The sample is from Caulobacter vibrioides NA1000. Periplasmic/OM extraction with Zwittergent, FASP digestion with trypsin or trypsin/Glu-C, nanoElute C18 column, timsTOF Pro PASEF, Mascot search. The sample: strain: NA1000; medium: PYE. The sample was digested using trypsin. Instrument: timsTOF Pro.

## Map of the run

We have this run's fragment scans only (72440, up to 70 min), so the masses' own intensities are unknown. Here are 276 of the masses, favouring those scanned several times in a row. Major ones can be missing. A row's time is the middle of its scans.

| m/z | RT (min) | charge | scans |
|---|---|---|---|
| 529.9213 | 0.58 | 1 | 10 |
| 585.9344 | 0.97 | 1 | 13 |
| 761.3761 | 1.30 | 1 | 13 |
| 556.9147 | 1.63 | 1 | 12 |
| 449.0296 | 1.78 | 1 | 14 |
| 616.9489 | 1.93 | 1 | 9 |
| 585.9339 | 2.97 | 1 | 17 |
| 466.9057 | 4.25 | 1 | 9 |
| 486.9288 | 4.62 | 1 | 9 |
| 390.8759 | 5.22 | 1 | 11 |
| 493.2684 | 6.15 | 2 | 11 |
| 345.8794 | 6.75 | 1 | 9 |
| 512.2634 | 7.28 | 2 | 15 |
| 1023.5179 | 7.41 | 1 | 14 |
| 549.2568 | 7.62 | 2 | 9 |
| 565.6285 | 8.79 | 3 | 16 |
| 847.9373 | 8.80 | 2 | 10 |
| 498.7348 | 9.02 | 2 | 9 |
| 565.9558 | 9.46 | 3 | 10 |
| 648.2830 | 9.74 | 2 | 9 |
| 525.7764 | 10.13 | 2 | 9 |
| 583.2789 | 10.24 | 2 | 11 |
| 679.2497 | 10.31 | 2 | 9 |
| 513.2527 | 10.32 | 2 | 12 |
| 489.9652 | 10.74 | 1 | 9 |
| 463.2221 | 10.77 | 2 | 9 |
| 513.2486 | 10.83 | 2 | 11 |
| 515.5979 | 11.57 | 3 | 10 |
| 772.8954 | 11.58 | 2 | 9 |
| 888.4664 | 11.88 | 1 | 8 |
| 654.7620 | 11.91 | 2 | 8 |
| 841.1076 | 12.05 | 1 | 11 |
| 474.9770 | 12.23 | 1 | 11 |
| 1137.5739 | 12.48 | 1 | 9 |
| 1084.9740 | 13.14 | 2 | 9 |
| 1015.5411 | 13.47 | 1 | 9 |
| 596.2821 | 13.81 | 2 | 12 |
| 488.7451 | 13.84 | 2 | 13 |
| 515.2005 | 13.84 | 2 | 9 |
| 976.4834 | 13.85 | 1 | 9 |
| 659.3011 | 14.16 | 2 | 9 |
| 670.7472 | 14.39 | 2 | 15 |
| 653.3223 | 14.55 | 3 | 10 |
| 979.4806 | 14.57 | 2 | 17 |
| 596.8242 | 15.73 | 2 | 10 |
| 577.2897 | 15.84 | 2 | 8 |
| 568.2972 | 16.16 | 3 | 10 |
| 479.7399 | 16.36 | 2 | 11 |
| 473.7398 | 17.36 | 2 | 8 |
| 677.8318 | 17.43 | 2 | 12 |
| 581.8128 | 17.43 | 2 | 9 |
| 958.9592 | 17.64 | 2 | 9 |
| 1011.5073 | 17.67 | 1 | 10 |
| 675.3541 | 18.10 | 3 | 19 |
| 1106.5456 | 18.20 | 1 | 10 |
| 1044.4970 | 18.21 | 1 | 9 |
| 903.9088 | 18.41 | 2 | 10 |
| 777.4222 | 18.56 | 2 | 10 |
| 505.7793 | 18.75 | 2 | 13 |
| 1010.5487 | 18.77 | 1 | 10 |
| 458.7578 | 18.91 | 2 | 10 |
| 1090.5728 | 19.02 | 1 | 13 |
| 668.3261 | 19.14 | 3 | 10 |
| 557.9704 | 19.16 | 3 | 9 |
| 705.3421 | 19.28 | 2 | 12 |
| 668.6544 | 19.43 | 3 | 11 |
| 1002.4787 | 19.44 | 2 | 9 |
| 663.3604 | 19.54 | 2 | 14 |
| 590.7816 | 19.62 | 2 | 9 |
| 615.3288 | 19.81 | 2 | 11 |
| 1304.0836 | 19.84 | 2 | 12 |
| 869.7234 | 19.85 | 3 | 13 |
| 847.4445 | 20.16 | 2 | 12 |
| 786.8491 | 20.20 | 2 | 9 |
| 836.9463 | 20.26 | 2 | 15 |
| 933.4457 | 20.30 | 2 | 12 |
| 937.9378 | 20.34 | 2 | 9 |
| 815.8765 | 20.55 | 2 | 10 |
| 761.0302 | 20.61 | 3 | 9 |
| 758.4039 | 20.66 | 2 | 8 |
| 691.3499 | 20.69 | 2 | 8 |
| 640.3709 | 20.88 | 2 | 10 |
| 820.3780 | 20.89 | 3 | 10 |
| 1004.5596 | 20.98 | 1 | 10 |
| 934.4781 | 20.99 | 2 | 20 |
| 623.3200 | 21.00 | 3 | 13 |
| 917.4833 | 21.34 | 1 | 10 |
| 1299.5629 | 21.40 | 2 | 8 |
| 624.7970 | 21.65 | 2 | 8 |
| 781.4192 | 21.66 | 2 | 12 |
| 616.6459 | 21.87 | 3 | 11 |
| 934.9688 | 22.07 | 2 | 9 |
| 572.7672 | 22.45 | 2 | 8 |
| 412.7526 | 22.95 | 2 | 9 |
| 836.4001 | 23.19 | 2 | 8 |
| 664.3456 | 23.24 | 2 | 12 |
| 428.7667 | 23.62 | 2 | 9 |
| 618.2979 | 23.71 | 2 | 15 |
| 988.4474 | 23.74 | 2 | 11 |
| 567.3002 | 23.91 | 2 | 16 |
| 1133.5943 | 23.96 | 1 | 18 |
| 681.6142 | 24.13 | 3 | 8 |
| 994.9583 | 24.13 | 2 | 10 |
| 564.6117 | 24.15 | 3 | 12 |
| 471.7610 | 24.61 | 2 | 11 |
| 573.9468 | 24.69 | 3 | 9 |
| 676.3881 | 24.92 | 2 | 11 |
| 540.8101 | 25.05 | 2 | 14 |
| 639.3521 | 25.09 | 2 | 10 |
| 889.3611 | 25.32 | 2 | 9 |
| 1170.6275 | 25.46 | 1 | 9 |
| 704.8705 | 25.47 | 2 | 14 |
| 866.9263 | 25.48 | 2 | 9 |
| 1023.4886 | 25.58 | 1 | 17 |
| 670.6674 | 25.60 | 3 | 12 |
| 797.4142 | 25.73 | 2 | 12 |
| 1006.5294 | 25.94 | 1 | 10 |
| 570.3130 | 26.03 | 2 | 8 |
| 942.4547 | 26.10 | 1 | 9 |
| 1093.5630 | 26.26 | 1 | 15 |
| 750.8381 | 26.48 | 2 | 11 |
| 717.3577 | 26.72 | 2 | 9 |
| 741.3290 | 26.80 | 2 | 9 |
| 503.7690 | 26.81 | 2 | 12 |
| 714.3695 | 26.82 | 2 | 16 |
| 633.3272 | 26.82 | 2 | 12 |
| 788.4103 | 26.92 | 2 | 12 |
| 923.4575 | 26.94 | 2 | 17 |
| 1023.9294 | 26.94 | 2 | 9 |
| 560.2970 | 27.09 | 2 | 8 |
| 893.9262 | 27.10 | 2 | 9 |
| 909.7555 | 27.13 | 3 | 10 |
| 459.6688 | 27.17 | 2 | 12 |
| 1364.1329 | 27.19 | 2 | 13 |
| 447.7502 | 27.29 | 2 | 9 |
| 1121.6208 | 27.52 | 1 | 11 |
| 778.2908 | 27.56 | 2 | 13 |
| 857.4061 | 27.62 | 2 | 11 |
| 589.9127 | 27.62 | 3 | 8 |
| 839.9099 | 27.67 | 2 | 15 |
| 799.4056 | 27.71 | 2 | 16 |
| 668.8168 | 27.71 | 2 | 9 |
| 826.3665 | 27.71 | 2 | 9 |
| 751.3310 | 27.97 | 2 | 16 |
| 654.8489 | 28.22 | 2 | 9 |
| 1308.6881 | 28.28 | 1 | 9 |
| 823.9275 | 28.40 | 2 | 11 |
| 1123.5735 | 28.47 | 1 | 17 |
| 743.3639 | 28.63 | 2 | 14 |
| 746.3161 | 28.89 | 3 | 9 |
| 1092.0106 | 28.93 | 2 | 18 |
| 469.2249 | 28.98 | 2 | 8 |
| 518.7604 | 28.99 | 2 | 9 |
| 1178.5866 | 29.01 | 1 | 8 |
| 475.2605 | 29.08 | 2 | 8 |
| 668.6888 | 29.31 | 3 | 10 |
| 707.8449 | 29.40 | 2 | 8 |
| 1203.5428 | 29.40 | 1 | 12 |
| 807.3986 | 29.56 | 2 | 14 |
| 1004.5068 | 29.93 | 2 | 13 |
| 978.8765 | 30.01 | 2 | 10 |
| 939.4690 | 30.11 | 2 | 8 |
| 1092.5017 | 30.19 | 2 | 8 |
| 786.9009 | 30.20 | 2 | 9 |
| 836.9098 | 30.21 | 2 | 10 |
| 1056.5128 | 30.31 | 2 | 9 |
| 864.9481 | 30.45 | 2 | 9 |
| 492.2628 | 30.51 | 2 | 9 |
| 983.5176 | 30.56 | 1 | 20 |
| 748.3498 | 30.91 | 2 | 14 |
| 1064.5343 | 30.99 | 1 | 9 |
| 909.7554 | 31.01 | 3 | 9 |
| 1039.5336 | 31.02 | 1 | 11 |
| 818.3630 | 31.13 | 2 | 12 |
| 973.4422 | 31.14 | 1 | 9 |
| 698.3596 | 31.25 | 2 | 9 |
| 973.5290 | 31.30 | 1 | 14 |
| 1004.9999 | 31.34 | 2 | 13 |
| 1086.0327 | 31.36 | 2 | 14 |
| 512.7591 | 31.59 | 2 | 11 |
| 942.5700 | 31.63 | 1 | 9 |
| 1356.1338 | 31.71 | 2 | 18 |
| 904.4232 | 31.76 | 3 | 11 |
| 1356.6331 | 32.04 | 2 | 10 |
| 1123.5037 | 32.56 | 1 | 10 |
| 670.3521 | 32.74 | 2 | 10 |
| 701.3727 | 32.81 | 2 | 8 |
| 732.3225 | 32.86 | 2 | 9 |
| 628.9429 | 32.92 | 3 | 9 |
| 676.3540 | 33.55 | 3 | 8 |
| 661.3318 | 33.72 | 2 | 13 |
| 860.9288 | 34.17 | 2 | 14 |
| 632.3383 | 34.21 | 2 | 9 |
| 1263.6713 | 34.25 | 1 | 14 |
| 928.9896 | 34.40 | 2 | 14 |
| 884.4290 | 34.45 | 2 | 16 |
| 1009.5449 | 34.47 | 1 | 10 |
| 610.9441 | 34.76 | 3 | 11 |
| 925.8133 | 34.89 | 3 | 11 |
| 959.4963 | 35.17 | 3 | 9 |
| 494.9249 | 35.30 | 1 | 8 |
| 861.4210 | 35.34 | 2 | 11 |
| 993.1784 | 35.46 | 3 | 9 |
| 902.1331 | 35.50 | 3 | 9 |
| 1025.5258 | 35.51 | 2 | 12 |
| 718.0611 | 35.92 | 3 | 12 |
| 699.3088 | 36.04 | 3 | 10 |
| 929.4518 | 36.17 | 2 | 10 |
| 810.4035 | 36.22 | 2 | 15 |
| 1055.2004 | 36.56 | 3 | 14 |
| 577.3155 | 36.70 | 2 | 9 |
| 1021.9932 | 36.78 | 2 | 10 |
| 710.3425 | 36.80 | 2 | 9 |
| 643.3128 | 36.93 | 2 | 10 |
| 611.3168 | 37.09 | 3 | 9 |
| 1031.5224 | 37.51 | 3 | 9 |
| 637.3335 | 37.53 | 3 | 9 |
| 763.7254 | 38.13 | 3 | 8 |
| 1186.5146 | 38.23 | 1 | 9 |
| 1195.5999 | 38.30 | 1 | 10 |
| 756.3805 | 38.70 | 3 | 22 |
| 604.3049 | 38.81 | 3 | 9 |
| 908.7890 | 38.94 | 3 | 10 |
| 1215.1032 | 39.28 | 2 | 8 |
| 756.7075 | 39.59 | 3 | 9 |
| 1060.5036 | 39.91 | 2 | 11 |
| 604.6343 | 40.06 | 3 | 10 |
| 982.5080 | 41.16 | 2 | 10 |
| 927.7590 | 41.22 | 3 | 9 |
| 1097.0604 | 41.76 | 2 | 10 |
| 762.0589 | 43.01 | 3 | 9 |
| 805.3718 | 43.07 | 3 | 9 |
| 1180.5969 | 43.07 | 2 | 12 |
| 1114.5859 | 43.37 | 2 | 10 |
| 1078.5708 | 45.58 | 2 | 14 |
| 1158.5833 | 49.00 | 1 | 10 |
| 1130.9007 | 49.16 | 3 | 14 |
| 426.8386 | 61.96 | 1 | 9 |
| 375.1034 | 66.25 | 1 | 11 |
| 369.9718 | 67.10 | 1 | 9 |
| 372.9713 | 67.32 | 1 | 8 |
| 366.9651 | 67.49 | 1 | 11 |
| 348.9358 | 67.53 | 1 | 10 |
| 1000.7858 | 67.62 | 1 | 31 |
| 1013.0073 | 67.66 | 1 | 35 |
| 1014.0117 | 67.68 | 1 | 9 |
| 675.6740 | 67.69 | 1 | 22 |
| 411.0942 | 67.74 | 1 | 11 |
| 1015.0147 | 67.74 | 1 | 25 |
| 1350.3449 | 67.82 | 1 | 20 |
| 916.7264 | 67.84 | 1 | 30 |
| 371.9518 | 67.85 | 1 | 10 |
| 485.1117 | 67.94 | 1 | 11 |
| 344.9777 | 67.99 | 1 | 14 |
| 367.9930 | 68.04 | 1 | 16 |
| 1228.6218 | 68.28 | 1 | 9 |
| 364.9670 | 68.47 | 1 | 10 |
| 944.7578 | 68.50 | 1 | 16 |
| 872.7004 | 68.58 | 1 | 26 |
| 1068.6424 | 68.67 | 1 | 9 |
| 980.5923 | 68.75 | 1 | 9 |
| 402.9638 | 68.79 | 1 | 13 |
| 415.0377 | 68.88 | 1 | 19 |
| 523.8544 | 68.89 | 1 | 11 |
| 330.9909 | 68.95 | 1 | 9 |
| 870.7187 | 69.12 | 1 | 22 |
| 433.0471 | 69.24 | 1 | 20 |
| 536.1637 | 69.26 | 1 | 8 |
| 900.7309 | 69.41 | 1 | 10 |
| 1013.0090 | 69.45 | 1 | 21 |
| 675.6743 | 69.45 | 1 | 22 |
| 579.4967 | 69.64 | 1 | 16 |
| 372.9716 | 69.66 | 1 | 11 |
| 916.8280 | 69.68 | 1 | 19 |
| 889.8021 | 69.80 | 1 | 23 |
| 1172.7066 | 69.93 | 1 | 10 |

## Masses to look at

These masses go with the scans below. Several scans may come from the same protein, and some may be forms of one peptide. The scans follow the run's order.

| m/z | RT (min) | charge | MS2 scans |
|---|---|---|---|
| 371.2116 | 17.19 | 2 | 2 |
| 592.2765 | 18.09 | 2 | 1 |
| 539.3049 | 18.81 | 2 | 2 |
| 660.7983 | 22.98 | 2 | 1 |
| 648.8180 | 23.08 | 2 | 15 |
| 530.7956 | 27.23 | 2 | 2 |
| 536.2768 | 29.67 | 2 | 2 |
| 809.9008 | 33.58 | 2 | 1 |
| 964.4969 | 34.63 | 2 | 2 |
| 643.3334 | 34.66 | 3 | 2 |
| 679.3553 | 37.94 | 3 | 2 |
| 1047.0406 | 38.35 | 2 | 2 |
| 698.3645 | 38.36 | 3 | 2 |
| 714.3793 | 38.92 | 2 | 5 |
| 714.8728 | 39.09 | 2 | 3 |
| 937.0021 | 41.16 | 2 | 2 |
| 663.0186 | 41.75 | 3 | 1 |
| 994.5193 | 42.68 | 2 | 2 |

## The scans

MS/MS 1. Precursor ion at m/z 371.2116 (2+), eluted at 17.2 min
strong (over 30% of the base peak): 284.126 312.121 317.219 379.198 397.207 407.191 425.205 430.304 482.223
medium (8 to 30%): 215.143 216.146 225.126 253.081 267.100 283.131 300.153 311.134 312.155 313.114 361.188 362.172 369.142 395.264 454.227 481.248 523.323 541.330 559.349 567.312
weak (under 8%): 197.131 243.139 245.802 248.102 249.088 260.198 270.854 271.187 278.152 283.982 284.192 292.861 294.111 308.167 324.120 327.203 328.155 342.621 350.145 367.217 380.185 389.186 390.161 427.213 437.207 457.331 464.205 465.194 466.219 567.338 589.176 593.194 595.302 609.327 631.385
Fragment ions: 260.198 = y2 | 317.219 = y3 | 430.304 = y4 | 559.349 = y5 | 312.121 = b3 | 425.205 = b4 | 482.223 = b5 | 595.302 = b6 | 541.330 = y5-H2O | 294.111 = b3-H2O | 407.191 = b4-H2O | 465.194 = b5-NH3 | 284.126 = a3 | 397.207 = a4 | 567.312 = a6
Possible peptides: {"(pyro)-QAELGLK": 0.90}
Protein: TonB-dependent receptor (CCNA_03248, A0A0H3CB68)

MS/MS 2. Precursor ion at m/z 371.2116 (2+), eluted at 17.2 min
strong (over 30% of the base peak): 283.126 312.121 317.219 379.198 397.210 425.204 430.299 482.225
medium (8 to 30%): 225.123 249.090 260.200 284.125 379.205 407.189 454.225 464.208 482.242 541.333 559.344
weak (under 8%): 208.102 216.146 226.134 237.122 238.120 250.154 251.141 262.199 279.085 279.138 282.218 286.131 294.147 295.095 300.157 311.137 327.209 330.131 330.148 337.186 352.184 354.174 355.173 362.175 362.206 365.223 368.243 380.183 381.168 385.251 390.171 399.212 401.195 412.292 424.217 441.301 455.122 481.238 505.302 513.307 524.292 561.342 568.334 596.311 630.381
The same precursor as scan 1 and at about the same time. Shared peaks include that scan's b3, b4, b5, y2, y3, y4 and y5.
Fragment ions: 260.200 = y2 | 317.219 = y3 | 430.299 = y4 | 559.344 = y5 | 630.381 = y6 | 312.121 = b3 | 425.204 = b4 | 482.225 = b5 | 412.292 = y4-H2O | 541.333 = y5-H2O | 295.095 = b3-NH3 | 407.189 = b4-H2O | 464.208 = b5-H2O | 284.125 = a3 | 397.210 = a4 | 362.206 = precursor-H2O++ | 300.157 = internal ELG
Possible peptides: {"(pyro)-QAELGLK": 0.95}
Protein: TonB-dependent receptor (CCNA_03248, A0A0H3CB68)

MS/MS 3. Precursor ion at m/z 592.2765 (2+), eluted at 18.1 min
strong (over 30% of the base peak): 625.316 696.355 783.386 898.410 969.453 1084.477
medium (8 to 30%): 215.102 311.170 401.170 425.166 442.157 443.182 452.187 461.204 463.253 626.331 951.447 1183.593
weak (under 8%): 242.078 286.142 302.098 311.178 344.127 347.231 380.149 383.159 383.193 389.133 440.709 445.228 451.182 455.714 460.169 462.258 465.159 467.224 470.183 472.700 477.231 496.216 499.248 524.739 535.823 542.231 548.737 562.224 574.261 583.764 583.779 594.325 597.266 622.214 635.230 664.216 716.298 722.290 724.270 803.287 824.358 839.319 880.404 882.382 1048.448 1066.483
Fragment ions: 347.231 = y3 | 462.258 = y4 | 625.316 = y5 | 696.355 = y6 | 783.386 = y7 | 898.410 = y8 | 969.453 = y9 | 1084.477 = y10 | 215.102 = b2 | 286.142 = b3 | 401.170 = b4 | 722.290 = b7 | 445.228 = y4-NH3 | 383.193 = y7-H2O++ | 880.404 = y8-H2O | 440.709 = y8-H2O++ | 951.447 = y9-H2O | 1066.483 = y10-H2O | 383.159 = b4-H2O | 470.183 = b5-H2O | 583.764 = precursor-NH3++ | 302.098 = internal DAD | 389.133 = internal DADS | 451.182 = internal AYDT
Possible peptides: {"VDADSAYDTVK": 0.99}
Protein: TonB-dependent receptor (CCNA_03248, A0A0H3CB68)

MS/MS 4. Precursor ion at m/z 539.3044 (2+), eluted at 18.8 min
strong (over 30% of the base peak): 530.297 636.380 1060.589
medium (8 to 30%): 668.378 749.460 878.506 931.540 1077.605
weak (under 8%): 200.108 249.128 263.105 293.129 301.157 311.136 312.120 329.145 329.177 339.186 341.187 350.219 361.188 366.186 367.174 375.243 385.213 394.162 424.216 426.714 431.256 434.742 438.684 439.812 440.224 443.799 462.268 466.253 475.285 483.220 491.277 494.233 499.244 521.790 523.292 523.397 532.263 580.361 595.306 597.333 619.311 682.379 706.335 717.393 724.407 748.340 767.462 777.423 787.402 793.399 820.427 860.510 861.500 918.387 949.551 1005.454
Fragment ions: 636.380 = y5 | 749.460 = y6 | 375.243 = y6++ | 878.506 = y7 | 949.551 = y8 | 475.285 = y8++ | 329.145 = b3 | 499.244 = b5 | 860.510 = y7-H2O | 861.500 = y7-NH3 | 931.540 = y8-H2O | 311.136 = b3-H2O | 312.120 = b3-NH3 | 424.216 = b4-H2O | 595.306 = b6-NH3 | 530.297 = precursor-H2O++ | 1077.605 = precursor | 462.268 = internal GLKY
Possible peptides: {"QAELGLKYR": 0.98}
Protein: TonB-dependent receptor (CCNA_03248, A0A0H3CB68)

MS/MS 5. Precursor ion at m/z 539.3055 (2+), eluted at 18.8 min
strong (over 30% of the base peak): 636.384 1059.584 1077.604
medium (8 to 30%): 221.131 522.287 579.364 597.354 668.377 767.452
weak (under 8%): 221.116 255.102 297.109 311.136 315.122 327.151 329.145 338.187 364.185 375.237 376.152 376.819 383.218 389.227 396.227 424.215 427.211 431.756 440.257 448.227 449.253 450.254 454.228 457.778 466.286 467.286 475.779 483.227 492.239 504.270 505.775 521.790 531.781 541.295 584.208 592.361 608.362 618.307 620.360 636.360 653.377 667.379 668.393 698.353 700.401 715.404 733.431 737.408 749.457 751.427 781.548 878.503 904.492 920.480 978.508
Same precursor as scan 4 and at about the same time. Shared peaks include that scan's b3, y5, y6, y6++ and y7.
Fragment ions: 338.187 = y2 | 466.286 = y3 | 579.364 = y4 | 636.384 = y5 | 749.457 = y6 | 375.237 = y6++ | 878.503 = y7 | 329.145 = b3 | 449.253 = y3-NH3 | 311.136 = b3-H2O | 424.215 = b4-H2O | 1077.604 = precursor
Possible peptides: {"QAELGLKYR": 0.99}
Protein: TonB-dependent receptor (CCNA_03248, A0A0H3CB68)

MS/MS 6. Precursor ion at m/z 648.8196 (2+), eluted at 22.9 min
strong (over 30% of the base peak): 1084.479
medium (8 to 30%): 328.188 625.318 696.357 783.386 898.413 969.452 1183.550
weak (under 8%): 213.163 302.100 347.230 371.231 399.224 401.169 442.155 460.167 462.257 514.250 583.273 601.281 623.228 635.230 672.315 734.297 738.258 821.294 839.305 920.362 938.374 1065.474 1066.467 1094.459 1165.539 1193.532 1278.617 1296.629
Compared with scan 3, the neutral mass is about 113.09 Da heavier. Shared peaks include scan 3's y3, y4, y5, y6, y7, y8, y9 and y10. Shifted by that mass: scan 3's b2 to 328.188 (b3 here), b3 to 399.224 (b4 here), b4 to 514.250 (b5 here).
Fragment ions: 347.230 = y3 | 462.257 = y4 | 625.318 = y5 | 696.357 = y6 | 783.386 = y7 | 898.413 = y8 | 969.452 = y9 | 1084.479 = y10 | 1183.550 = y11 | 213.163 = b2 | 328.188 = b3 | 399.224 = b4 | 514.250 = b5 | 601.281 = b6 | 672.315 = b7 | 1066.467 = y10-H2O | 1165.539 = y11-H2O | 583.273 = b6-H2O | 371.231 = a4 | 1296.629 = precursor | 302.100 = internal DAD | 401.169 = internal VDAD
Possible peptides: {"LVDADSAYDTVK": 0.99}
Protein: TonB-dependent receptor (CCNA_03248, A0A0H3CB68)

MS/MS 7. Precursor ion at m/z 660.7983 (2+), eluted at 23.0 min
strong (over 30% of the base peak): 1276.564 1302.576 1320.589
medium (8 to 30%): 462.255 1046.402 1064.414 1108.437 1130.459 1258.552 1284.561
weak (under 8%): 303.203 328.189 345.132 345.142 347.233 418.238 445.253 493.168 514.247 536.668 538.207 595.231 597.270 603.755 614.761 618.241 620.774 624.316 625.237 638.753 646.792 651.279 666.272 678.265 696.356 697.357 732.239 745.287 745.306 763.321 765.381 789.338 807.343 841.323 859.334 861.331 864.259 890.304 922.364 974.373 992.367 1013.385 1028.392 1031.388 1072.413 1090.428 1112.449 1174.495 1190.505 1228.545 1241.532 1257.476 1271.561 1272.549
Relative to scan 6, this peptide measures about 23.96 Da heavier. The peaks in common include that scan's b3, y3, y4 and y6. Moved by the same mass: that scan's b5 to 538.207, b6 to 625.237, y8 to 922.364, y10 to 1108.437.
Fragment ions: 347.233 = y3 | 462.255 = y4 | 696.356 = y6 | 922.364 = y8 | 1108.437 = y10 | 328.189 = b3 | 538.207 = b5 | 625.237 = b6 | 859.334 = b8 | 974.373 = b9 | 1174.495 = b11 | 765.381 = y7-H2O | 1090.428 = y10-H2O | 678.265 = b7-H2O | 841.323 = b8-H2O | 1320.589 = precursor
Possible peptides: {"LVDADSAYDTVK and an aluminium ion in place of three protons (+23.958 Da), position not fixed by the fragments": 0.90}
Protein: TonB-dependent receptor (CCNA_03248, A0A0H3CB68)

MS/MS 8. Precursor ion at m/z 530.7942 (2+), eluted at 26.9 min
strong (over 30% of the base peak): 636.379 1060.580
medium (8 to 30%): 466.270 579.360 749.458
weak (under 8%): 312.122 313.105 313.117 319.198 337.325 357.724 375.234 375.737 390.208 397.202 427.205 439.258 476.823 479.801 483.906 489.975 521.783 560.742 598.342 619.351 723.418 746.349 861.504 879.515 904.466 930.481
Compared with scan 4, this peptide measures about 17.02 Da lighter. The peaks in common include scan 4's y5, y6 and y6++. Moved by the same mass: that scan's b3 to 312.122.
Fragment ions: 466.270 = y3 | 579.360 = y4 | 636.379 = y5 | 749.458 = y6 | 375.234 = y6++ | 312.122 = b3 | 619.351 = y5-NH3 | 521.783 = precursor-H2O++
Possible peptides: {"(pyro)-QAELGLKYR": 0.99}
Protein: TonB-dependent receptor (CCNA_03248, A0A0H3CB68)

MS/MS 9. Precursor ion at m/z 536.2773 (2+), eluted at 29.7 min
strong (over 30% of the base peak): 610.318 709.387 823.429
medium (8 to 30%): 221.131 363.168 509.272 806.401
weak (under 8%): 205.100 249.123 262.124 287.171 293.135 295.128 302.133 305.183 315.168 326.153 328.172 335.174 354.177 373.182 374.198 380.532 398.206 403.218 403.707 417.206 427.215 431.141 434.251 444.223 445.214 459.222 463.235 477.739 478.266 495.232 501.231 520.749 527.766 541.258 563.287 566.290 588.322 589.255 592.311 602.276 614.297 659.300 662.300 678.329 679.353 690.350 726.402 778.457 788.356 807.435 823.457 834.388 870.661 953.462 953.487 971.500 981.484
Fragment ions: 305.183 = y3 | 509.272 = y5 | 610.318 = y6 | 709.387 = y7 | 823.429 = y8 | 249.123 = b2 | 363.168 = b3 | 563.287 = b5 | 287.171 = y3-H2O | 592.311 = y6-H2O | 806.401 = y8-NH3 | 403.218 = y8-H2O++ | 403.707 = y8-NH3++ | 953.462 = y9-NH3 | 444.223 = b4-H2O | 445.214 = b4-NH3 | 221.131 = a2 | 335.174 = a3 | 527.766 = precursor-NH3++ | 315.168 = internal NVT
Possible peptides: {"TFNVTGFSAK": 0.99}
Protein: TonB-dependent receptor (CCNA_03248, A0A0H3CB68)

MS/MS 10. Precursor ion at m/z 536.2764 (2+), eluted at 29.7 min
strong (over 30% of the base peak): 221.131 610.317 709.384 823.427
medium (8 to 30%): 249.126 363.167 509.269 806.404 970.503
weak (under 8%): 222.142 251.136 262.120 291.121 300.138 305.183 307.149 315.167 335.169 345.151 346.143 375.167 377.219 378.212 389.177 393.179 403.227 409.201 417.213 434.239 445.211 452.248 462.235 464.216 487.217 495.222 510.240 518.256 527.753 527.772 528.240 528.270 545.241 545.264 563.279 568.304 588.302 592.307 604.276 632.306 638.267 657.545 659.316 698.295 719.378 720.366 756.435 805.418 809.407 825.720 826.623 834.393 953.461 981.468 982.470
Same precursor as scan 9 and at about the same time. Recurring here: scan 9's b2, b3, b5, y3, y5, y6, y7 and y8.
Fragment ions: 305.183 = y3 | 452.248 = y4 | 509.269 = y5 | 610.317 = y6 | 709.384 = y7 | 823.427 = y8 | 970.503 = y9 | 249.126 = b2 | 363.167 = b3 | 462.235 = b4 | 563.279 = b5 | 434.239 = y4-H2O | 592.307 = y6-H2O | 805.418 = y8-H2O | 806.404 = y8-NH3 | 953.461 = y9-NH3 | 345.151 = b3-H2O | 445.211 = b4-NH3 | 545.264 = b5-H2O | 335.169 = a3 | 262.120 = internal FN | 315.167 = internal NVT
Possible peptides: {"TFNVTGFSAK": 0.99}
Protein: TonB-dependent receptor (CCNA_03248, A0A0H3CB68)

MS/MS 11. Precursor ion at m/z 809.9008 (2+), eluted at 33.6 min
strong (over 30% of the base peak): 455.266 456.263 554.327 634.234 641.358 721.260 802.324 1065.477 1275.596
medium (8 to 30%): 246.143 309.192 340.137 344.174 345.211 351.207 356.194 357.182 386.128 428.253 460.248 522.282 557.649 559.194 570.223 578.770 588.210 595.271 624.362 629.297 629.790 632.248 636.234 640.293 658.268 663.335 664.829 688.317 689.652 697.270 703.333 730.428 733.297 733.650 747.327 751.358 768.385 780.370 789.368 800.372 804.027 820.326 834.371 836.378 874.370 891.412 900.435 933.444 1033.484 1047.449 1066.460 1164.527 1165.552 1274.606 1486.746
Fragment ions: 246.143 = y2 | 345.211 = y3 | 460.248 = y4 | 834.371 = y8 | 1065.477 = y11 | 1164.527 = y12 | 356.194 = b3 | 455.266 = b4 | 554.327 = b5 | 641.358 = b6 | 900.435 = b9 | 1274.606 = b13 | 1486.746 = b15 | 1047.449 = y11-H2O | 768.385 = b8-NH3
Possible peptides: {"NIQVVSGSDGTTDVLN": 0.99}
Protein: TonB-dependent receptor (CCNA_03248, A0A0H3CB68)

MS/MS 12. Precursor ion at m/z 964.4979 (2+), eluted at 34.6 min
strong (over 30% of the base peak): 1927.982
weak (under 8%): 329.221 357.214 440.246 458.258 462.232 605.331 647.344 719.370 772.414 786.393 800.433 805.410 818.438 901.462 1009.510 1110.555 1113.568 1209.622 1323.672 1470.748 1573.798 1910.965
Fragment ions: 462.232 = y4 | 647.344 = y5 | 805.410 = y7 | 1009.510 = y9 | 1110.555 = y10 | 1209.622 = y11 | 1323.672 = y12 | 1470.748 = y13 | 786.393 = y14++ | 357.214 = b4 | 458.258 = b5 | 605.331 = b6 | 719.370 = b7 | 818.438 = b8 | 440.246 = b5-H2O | 800.433 = b8-H2O | 901.462 = b9-H2O | 329.221 = a4 | 1927.982 = precursor
Possible peptides: {"ISGVTFNVTGFSAK(cam)TGER": 0.75}
Protein: TonB-dependent receptor (CCNA_03248, A0A0H3CB68), if the peptide is right

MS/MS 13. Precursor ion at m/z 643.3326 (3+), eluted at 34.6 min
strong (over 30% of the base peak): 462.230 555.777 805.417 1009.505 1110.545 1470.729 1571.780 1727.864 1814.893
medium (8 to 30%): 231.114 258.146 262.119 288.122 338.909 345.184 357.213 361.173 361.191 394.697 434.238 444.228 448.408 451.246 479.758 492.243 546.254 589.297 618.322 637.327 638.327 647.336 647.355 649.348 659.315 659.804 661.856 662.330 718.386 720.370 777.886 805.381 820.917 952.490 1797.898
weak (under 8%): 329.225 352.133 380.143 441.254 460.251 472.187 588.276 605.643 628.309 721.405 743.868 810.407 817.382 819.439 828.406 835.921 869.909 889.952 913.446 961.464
Fragment ions: 462.230 = y4 | 647.355 = y5 | 718.386 = y6 | 805.417 = y7 | 952.490 = y8 | 1009.505 = y9 | 1110.545 = y10 | 555.777 = y10++ | 662.330 = y12++ | 1470.729 = y13 | 1571.780 = y14 | 835.921 = y15++ | 1727.864 = y16 | 1814.893 = y17 | 605.643 = y17+++ | 258.146 = b3 | 357.213 = b4 | 444.228 = y4-H2O | 394.697 = y7-NH3++ | 777.886 = y14-NH3++ | 1797.898 = y17-NH3 | 637.327 = precursor-H2O+++ | 262.119 = internal FN
Possible peptides: {"ISGVTFNVTGFSAK(cam)TGER": 0.90}
Protein: TonB-dependent receptor (CCNA_03248, A0A0H3CB68)

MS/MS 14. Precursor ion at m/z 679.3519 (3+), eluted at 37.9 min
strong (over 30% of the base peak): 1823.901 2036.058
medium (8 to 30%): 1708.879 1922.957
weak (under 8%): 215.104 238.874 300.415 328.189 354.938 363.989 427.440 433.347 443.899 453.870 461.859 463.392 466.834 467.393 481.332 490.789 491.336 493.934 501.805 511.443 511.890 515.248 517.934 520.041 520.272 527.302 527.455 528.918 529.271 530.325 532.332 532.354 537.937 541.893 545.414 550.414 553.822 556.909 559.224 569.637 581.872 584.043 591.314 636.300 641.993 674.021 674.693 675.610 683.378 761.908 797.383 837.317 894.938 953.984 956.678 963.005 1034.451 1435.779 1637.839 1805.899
Against scan 6, the neutral mass is about 739.41 Da heavier. Shared peaks include scan 6's b3. Shifted by that mass: scan 6's y6 to 1435.779 (y13 here), y8 to 1637.839 (y15 here), y9 to 1708.879 (y16 here), y10 to 1823.901 (y17 here), y11 to 1922.957 (y18 here).
Fragment ions: 1435.779 = y13 | 761.908 = y14++ | 1637.839 = y15 | 1708.879 = y16 | 1823.901 = y17 | 1922.957 = y18 | 328.189 = b3 | 1805.899 = y17-H2O | 2036.058 = precursor | 215.104 = internal VD
Possible peptides: {"LVDADSAYDTVKQAELGLK": 0.90}
Protein: TonB-dependent receptor (CCNA_03248, A0A0H3CB68)

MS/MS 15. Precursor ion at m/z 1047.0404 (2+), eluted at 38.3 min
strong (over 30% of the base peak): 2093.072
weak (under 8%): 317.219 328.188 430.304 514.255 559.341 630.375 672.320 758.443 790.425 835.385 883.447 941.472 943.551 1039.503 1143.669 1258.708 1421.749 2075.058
Relative to scan 6, the neutral mass is about 796.44 Da heavier. Recurring here: that scan's b3, b5 and b7. Shifted by that mass: scan 6's y3 to 1143.669 (y10 here), y4 to 1258.708 (y11 here), y5 to 1421.749 (y12 here).
Fragment ions: 317.219 = y3 | 430.304 = y4 | 559.341 = y5 | 630.375 = y6 | 758.443 = y7 | 943.551 = y8 | 1143.669 = y10 | 1258.708 = y11 | 1421.749 = y12 | 790.425 = y14++ | 883.447 = y16++ | 328.188 = b3 | 514.255 = b5 | 672.320 = b7 | 835.385 = b8 | 2093.072 = precursor
Possible peptides: {"LVDADSAYDTVK(cam)QAELGLK": 0.90}
Protein: TonB-dependent receptor (CCNA_03248, A0A0H3CB68)

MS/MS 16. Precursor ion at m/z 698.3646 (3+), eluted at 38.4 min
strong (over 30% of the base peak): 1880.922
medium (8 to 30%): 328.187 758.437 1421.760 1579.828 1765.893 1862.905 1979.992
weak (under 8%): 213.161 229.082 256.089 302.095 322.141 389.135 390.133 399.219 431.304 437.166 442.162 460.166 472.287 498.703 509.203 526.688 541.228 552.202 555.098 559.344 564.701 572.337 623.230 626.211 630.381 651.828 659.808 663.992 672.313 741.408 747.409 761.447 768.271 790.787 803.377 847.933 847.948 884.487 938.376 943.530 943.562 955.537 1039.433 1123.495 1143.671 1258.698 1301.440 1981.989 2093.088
Same neutral mass as scan 15, at another charge and at about the same time. The peaks in common include scan 15's b7, y5, y6, y7, y8, y10, y11 and y12.
Fragment ions: 559.344 = y5 | 630.381 = y6 | 758.437 = y7 | 943.562 = y8 | 472.287 = y8++ | 1143.671 = y10 | 572.337 = y10++ | 1258.698 = y11 | 1421.760 = y12 | 1579.828 = y14 | 847.933 = y15++ | 1765.893 = y16 | 1880.922 = y17 | 1979.992 = y18 | 213.161 = b2 | 328.187 = b3 | 399.219 = b4 | 672.313 = b7 | 741.408 = y7-NH3 | 1862.905 = y17-H2O | 659.808 = b12-NH3++ | 322.141 = internal SAY | 437.166 = internal DSAY
Possible peptides: {"LVDADSAYDTVK(cam)QAELGLK": 0.90}
Protein: TonB-dependent receptor (CCNA_03248, A0A0H3CB68)

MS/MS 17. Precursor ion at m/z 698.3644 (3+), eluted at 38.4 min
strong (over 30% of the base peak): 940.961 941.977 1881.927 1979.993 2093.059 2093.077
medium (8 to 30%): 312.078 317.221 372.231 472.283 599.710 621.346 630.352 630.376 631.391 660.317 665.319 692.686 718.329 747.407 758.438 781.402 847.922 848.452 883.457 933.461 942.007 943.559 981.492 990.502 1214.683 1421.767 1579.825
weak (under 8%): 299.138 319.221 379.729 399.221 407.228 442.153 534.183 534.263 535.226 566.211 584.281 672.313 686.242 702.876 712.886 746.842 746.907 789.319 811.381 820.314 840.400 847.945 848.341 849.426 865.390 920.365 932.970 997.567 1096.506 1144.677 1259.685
Same precursor as scan 16 and at about the same time. The peaks in common include scan 16's y6, y7, y8, y8++, y12, y14, y15++ and y18.
Fragment ions: 317.221 = y3 | 630.376 = y6 | 758.438 = y7 | 379.729 = y7++ | 943.559 = y8 | 472.283 = y8++ | 1421.767 = y12 | 746.907 = y13++ | 1579.825 = y14 | 847.945 = y15++ | 883.457 = y16++ | 940.961 = y17++ | 1979.993 = y18 | 990.502 = y18++ | 399.221 = b4 | 672.313 = b7 | 621.346 = y11-NH3++ | 702.876 = y12-NH3++ | 781.402 = y14-H2O++ | 981.492 = y18-H2O++ | 692.686 = precursor-NH3+++ | 2093.077 = precursor
Possible peptides: {"LVDADSAYDTVK(cam)QAELGLK": 0.90}
Protein: TonB-dependent receptor (CCNA_03248, A0A0H3CB68)

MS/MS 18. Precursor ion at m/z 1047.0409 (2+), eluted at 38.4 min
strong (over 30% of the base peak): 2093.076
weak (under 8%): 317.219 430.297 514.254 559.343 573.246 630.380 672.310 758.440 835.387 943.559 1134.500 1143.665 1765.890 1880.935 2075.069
The same precursor as scan 15 and at about the same time. Recurring here: that scan's b8, y3, y4, y5, y6, y7, y8 and y10.
Fragment ions: 317.219 = y3 | 430.297 = y4 | 559.343 = y5 | 630.380 = y6 | 758.440 = y7 | 943.559 = y8 | 1143.665 = y10 | 1765.890 = y16 | 1880.935 = y17 | 514.254 = b5 | 672.310 = b7 | 835.387 = b8 | 2093.076 = precursor
Possible peptides: {"LVDADSAYDTVK(cam)QAELGLK": 0.90}
Protein: TonB-dependent receptor (CCNA_03248, A0A0H3CB68)

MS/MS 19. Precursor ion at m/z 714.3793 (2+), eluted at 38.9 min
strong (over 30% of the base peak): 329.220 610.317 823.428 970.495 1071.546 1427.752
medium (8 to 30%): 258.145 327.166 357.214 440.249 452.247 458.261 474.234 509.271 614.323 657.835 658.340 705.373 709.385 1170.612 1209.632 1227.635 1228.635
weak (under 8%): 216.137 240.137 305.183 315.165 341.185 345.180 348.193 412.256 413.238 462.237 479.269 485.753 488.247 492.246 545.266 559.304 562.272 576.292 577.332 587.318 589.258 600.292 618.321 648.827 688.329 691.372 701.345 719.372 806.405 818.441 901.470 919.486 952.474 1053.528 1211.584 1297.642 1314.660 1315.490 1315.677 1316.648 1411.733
Against scan 9, the neutral mass is about 356.20 Da heavier. Shared peaks include scan 9's y3, y5, y6, y7 and y8. Moved by the same mass: scan 9's b3 to 719.372 (b7 here), b5 to 919.486 (b9 here).
Fragment ions: 305.183 = y3 | 452.247 = y4 | 509.271 = y5 | 610.317 = y6 | 709.385 = y7 | 823.428 = y8 | 970.495 = y9 | 485.753 = y9++ | 1071.546 = y10 | 1170.612 = y11 | 1227.635 = y12 | 614.323 = y12++ | 1314.660 = y13 | 657.835 = y13++ | 258.145 = b3 | 357.214 = b4 | 458.261 = b5 | 719.372 = b7 | 818.441 = b8 | 919.486 = b9 | 492.246 = y5-NH3 | 691.372 = y7-H2O | 806.405 = y8-NH3 | 952.474 = y9-H2O | 1053.528 = y10-H2O | 1209.632 = y12-H2O | 1297.642 = y13-NH3 | 648.827 = y13-H2O++ | 240.137 = b3-H2O | 440.249 = b5-H2O | 587.318 = b6-H2O | 901.470 = b9-H2O | 329.220 = a4 | 705.373 = precursor-H2O++ | 1427.752 = precursor | 315.165 = internal NVT | 348.193 = internal VTF | 462.237 = internal VTFN | 658.340 = y13++ iso1
Possible peptides: {"ISGVTFNVTGFSAK": 0.99}
Protein: TonB-dependent receptor (CCNA_03248, A0A0H3CB68)

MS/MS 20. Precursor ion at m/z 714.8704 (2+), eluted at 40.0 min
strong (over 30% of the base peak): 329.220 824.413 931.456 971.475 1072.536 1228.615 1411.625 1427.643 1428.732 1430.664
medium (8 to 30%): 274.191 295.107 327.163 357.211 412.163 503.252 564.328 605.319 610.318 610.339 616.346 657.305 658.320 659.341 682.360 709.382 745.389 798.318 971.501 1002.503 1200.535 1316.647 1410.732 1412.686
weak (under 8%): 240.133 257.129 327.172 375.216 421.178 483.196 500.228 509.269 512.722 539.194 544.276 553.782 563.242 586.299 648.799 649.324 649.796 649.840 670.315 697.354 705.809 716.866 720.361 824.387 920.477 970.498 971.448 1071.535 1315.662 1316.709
Compared with scan 19, this peptide measures about 0.98 Da heavier. The peaks in common include scan 19's b4, y5, y6 and y7. Moved by the same mass: scan 19's b7 to 720.361, b9 to 920.477, y8 to 824.413, y9 to 971.475, y10 to 1072.536.
Fragment ions: 509.269 = y5 | 610.318 = y6 | 709.382 = y7 | 824.413 = y8 | 971.475 = y9 | 1072.536 = y10 | 586.299 = y11++ | 1228.615 = y12 | 1315.662 = y13 | 658.320 = y13++ | 357.211 = b4 | 605.319 = b6 | 720.361 = b7 | 920.477 = b9 | 649.324 = y13-H2O++ | 240.133 = b3-H2O | 1428.732 = precursor
Possible peptides: {"ISGVTFN(deam)VTGFSAK": 0.99}
Protein: TonB-dependent receptor (CCNA_03248, A0A0H3CB68)

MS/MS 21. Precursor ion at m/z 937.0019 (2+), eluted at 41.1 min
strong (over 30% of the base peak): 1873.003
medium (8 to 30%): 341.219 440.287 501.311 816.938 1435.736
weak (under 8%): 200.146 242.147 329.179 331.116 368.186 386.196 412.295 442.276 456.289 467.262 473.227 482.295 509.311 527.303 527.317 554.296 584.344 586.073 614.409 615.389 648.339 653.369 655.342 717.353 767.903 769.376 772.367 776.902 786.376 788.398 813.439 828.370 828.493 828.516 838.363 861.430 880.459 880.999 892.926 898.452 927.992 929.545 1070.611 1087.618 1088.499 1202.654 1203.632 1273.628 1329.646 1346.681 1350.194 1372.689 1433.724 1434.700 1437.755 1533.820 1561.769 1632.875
Fragment ions: 501.311 = y4 | 614.409 = y5 | 828.493 = y7 | 929.545 = y8 | 1087.618 = y10 | 1202.654 = y11 | 1346.681 = y13 | 1433.724 = y14 | 717.353 = y14++ | 880.459 = y17++ | 242.147 = b2 | 341.219 = b3 | 440.287 = b4 | 527.317 = b5 | 584.344 = b6 | 1372.689 = b14 | 1329.646 = y13-NH3 | 509.311 = b5-H2O | 653.369 = b7-H2O | 769.376 = b8-NH3 | 412.295 = a4 | 927.992 = precursor-H2O++ | 1873.003 = precursor
Possible peptides: {"IQVVSGSDGTTDVLNIVR": 0.99}
Protein: TonB-dependent receptor (CCNA_03248, A0A0H3CB68)

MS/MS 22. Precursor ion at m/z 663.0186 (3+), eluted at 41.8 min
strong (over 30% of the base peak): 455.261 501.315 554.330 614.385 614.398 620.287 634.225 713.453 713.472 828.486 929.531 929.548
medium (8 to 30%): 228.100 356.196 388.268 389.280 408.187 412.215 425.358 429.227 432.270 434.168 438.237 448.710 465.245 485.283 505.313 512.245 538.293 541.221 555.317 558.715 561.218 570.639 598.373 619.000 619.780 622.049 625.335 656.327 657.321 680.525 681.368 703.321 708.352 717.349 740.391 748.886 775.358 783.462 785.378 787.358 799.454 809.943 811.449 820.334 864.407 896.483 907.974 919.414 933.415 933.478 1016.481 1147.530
Relative to scan 21, the neutral mass is about 114.04 Da heavier. The peaks in common include scan 21's y4, y5, y7 and y8. Shifted by that mass: that scan's b2 to 356.196 (b3 here), b3 to 455.261 (b4 here), b4 to 554.330 (b5 here).
Fragment ions: 501.315 = y4 | 614.398 = y5 | 713.472 = y6 | 828.486 = y7 | 929.548 = y8 | 356.196 = b3 | 455.261 = b4 | 554.330 = b5 | 708.352 = y14-H2O++ | 438.237 = b4-NH3 | 681.368 = b7-NH3
Possible peptides: {"NIQVVSGSDGTTDVLNIVR": 0.90}
Protein: TonB-dependent receptor (CCNA_03248, A0A0H3CB68)

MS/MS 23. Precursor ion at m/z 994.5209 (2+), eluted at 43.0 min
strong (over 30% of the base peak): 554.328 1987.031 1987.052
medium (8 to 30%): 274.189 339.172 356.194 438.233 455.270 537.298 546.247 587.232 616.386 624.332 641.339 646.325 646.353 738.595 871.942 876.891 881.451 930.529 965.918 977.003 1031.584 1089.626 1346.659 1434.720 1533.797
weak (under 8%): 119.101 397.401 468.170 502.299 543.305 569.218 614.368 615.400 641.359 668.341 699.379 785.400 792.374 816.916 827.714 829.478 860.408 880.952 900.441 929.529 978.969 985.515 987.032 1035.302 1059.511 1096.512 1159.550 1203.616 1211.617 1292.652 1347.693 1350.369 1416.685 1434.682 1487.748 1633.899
Against scan 22, this peptide measures about 0.99 Da heavier. The peaks in common include scan 22's b3, b4 and b5. Shifted by that mass: scan 22's y4 to 502.299, y7 to 829.478, y8 to 930.529.
Fragment ions: 274.189 = y2 | 502.299 = y4 | 829.478 = y7 | 930.529 = y8 | 1031.584 = y9 | 1203.616 = y11 | 1347.693 = y13 | 1434.720 = y14 | 1533.797 = y15 | 816.916 = y16++ | 880.952 = y17++ | 356.194 = b3 | 455.270 = b4 | 554.328 = b5 | 641.359 = b6 | 785.400 = b8 | 900.441 = b9 | 1159.550 = b12 | 1416.685 = y14-H2O | 871.942 = y17-H2O++ | 339.172 = b3-NH3 | 438.233 = b4-NH3 | 537.298 = b5-NH3 | 624.332 = b6-NH3 | 985.515 = precursor-H2O++ | 881.451 = y17++ iso1
Possible peptides: {"NIQVVSGSDGTTDVLN(deam)IVR": 0.95}
Protein: TonB-dependent receptor (CCNA_03248, A0A0H3CB68)

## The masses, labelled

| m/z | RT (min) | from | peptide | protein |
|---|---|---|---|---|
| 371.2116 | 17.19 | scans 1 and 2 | (pyro)-QAELGLK | TonB-dependent receptor (A0A0H3CB68) |
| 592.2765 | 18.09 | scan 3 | VDADSAYDTVK | TonB-dependent receptor (A0A0H3CB68) |
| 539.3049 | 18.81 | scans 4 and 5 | QAELGLKYR | TonB-dependent receptor (A0A0H3CB68) |
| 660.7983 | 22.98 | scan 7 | LVDADSAYDTVK with an aluminium ion in place of three protons (+23.958 Da); the site is not settled | TonB-dependent receptor (A0A0H3CB68) |
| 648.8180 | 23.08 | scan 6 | LVDADSAYDTVK | TonB-dependent receptor (A0A0H3CB68) |
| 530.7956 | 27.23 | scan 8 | (pyro)-QAELGLKYR | TonB-dependent receptor (A0A0H3CB68) |
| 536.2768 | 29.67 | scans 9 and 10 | TFNVTGFSAK | TonB-dependent receptor (A0A0H3CB68) |
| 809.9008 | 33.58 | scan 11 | NIQVVSGSDGTTDVLN | TonB-dependent receptor (A0A0H3CB68) |
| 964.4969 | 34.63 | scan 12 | ISGVTFNVTGFSAK(cam)TGER (uncertain) | TonB-dependent receptor (A0A0H3CB68), if the peptide is right |
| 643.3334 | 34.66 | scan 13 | ISGVTFNVTGFSAK(cam)TGER | TonB-dependent receptor (A0A0H3CB68) |
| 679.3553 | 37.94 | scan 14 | LVDADSAYDTVKQAELGLK | TonB-dependent receptor (A0A0H3CB68) |
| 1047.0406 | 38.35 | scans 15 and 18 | LVDADSAYDTVK(cam)QAELGLK | TonB-dependent receptor (A0A0H3CB68) |
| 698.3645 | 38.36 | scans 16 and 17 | LVDADSAYDTVK(cam)QAELGLK | TonB-dependent receptor (A0A0H3CB68) |
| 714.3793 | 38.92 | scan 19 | ISGVTFNVTGFSAK | TonB-dependent receptor (A0A0H3CB68) |
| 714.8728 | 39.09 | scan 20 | ISGVTFN(deam)VTGFSAK | TonB-dependent receptor (A0A0H3CB68) |
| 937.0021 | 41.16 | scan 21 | IQVVSGSDGTTDVLNIVR | TonB-dependent receptor (A0A0H3CB68) |
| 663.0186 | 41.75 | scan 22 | NIQVVSGSDGTTDVLNIVR | TonB-dependent receptor (A0A0H3CB68) |
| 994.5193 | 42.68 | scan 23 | NIQVVSGSDGTTDVLN(deam)IVR | TonB-dependent receptor (A0A0H3CB68) |

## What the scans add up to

- Scans 1, 2, 3, 4, 5, 6, 7, 8, 9, 10, 11, 13, 14, 15, 16, 17, 18, 19, 20, 21, 22 and 23: 11 peptides of TonB-dependent receptor (CCNA_03248, A0A0H3CB68). These scans cover residues 629-686 of its 837 residues. Scan 12 may belong here too.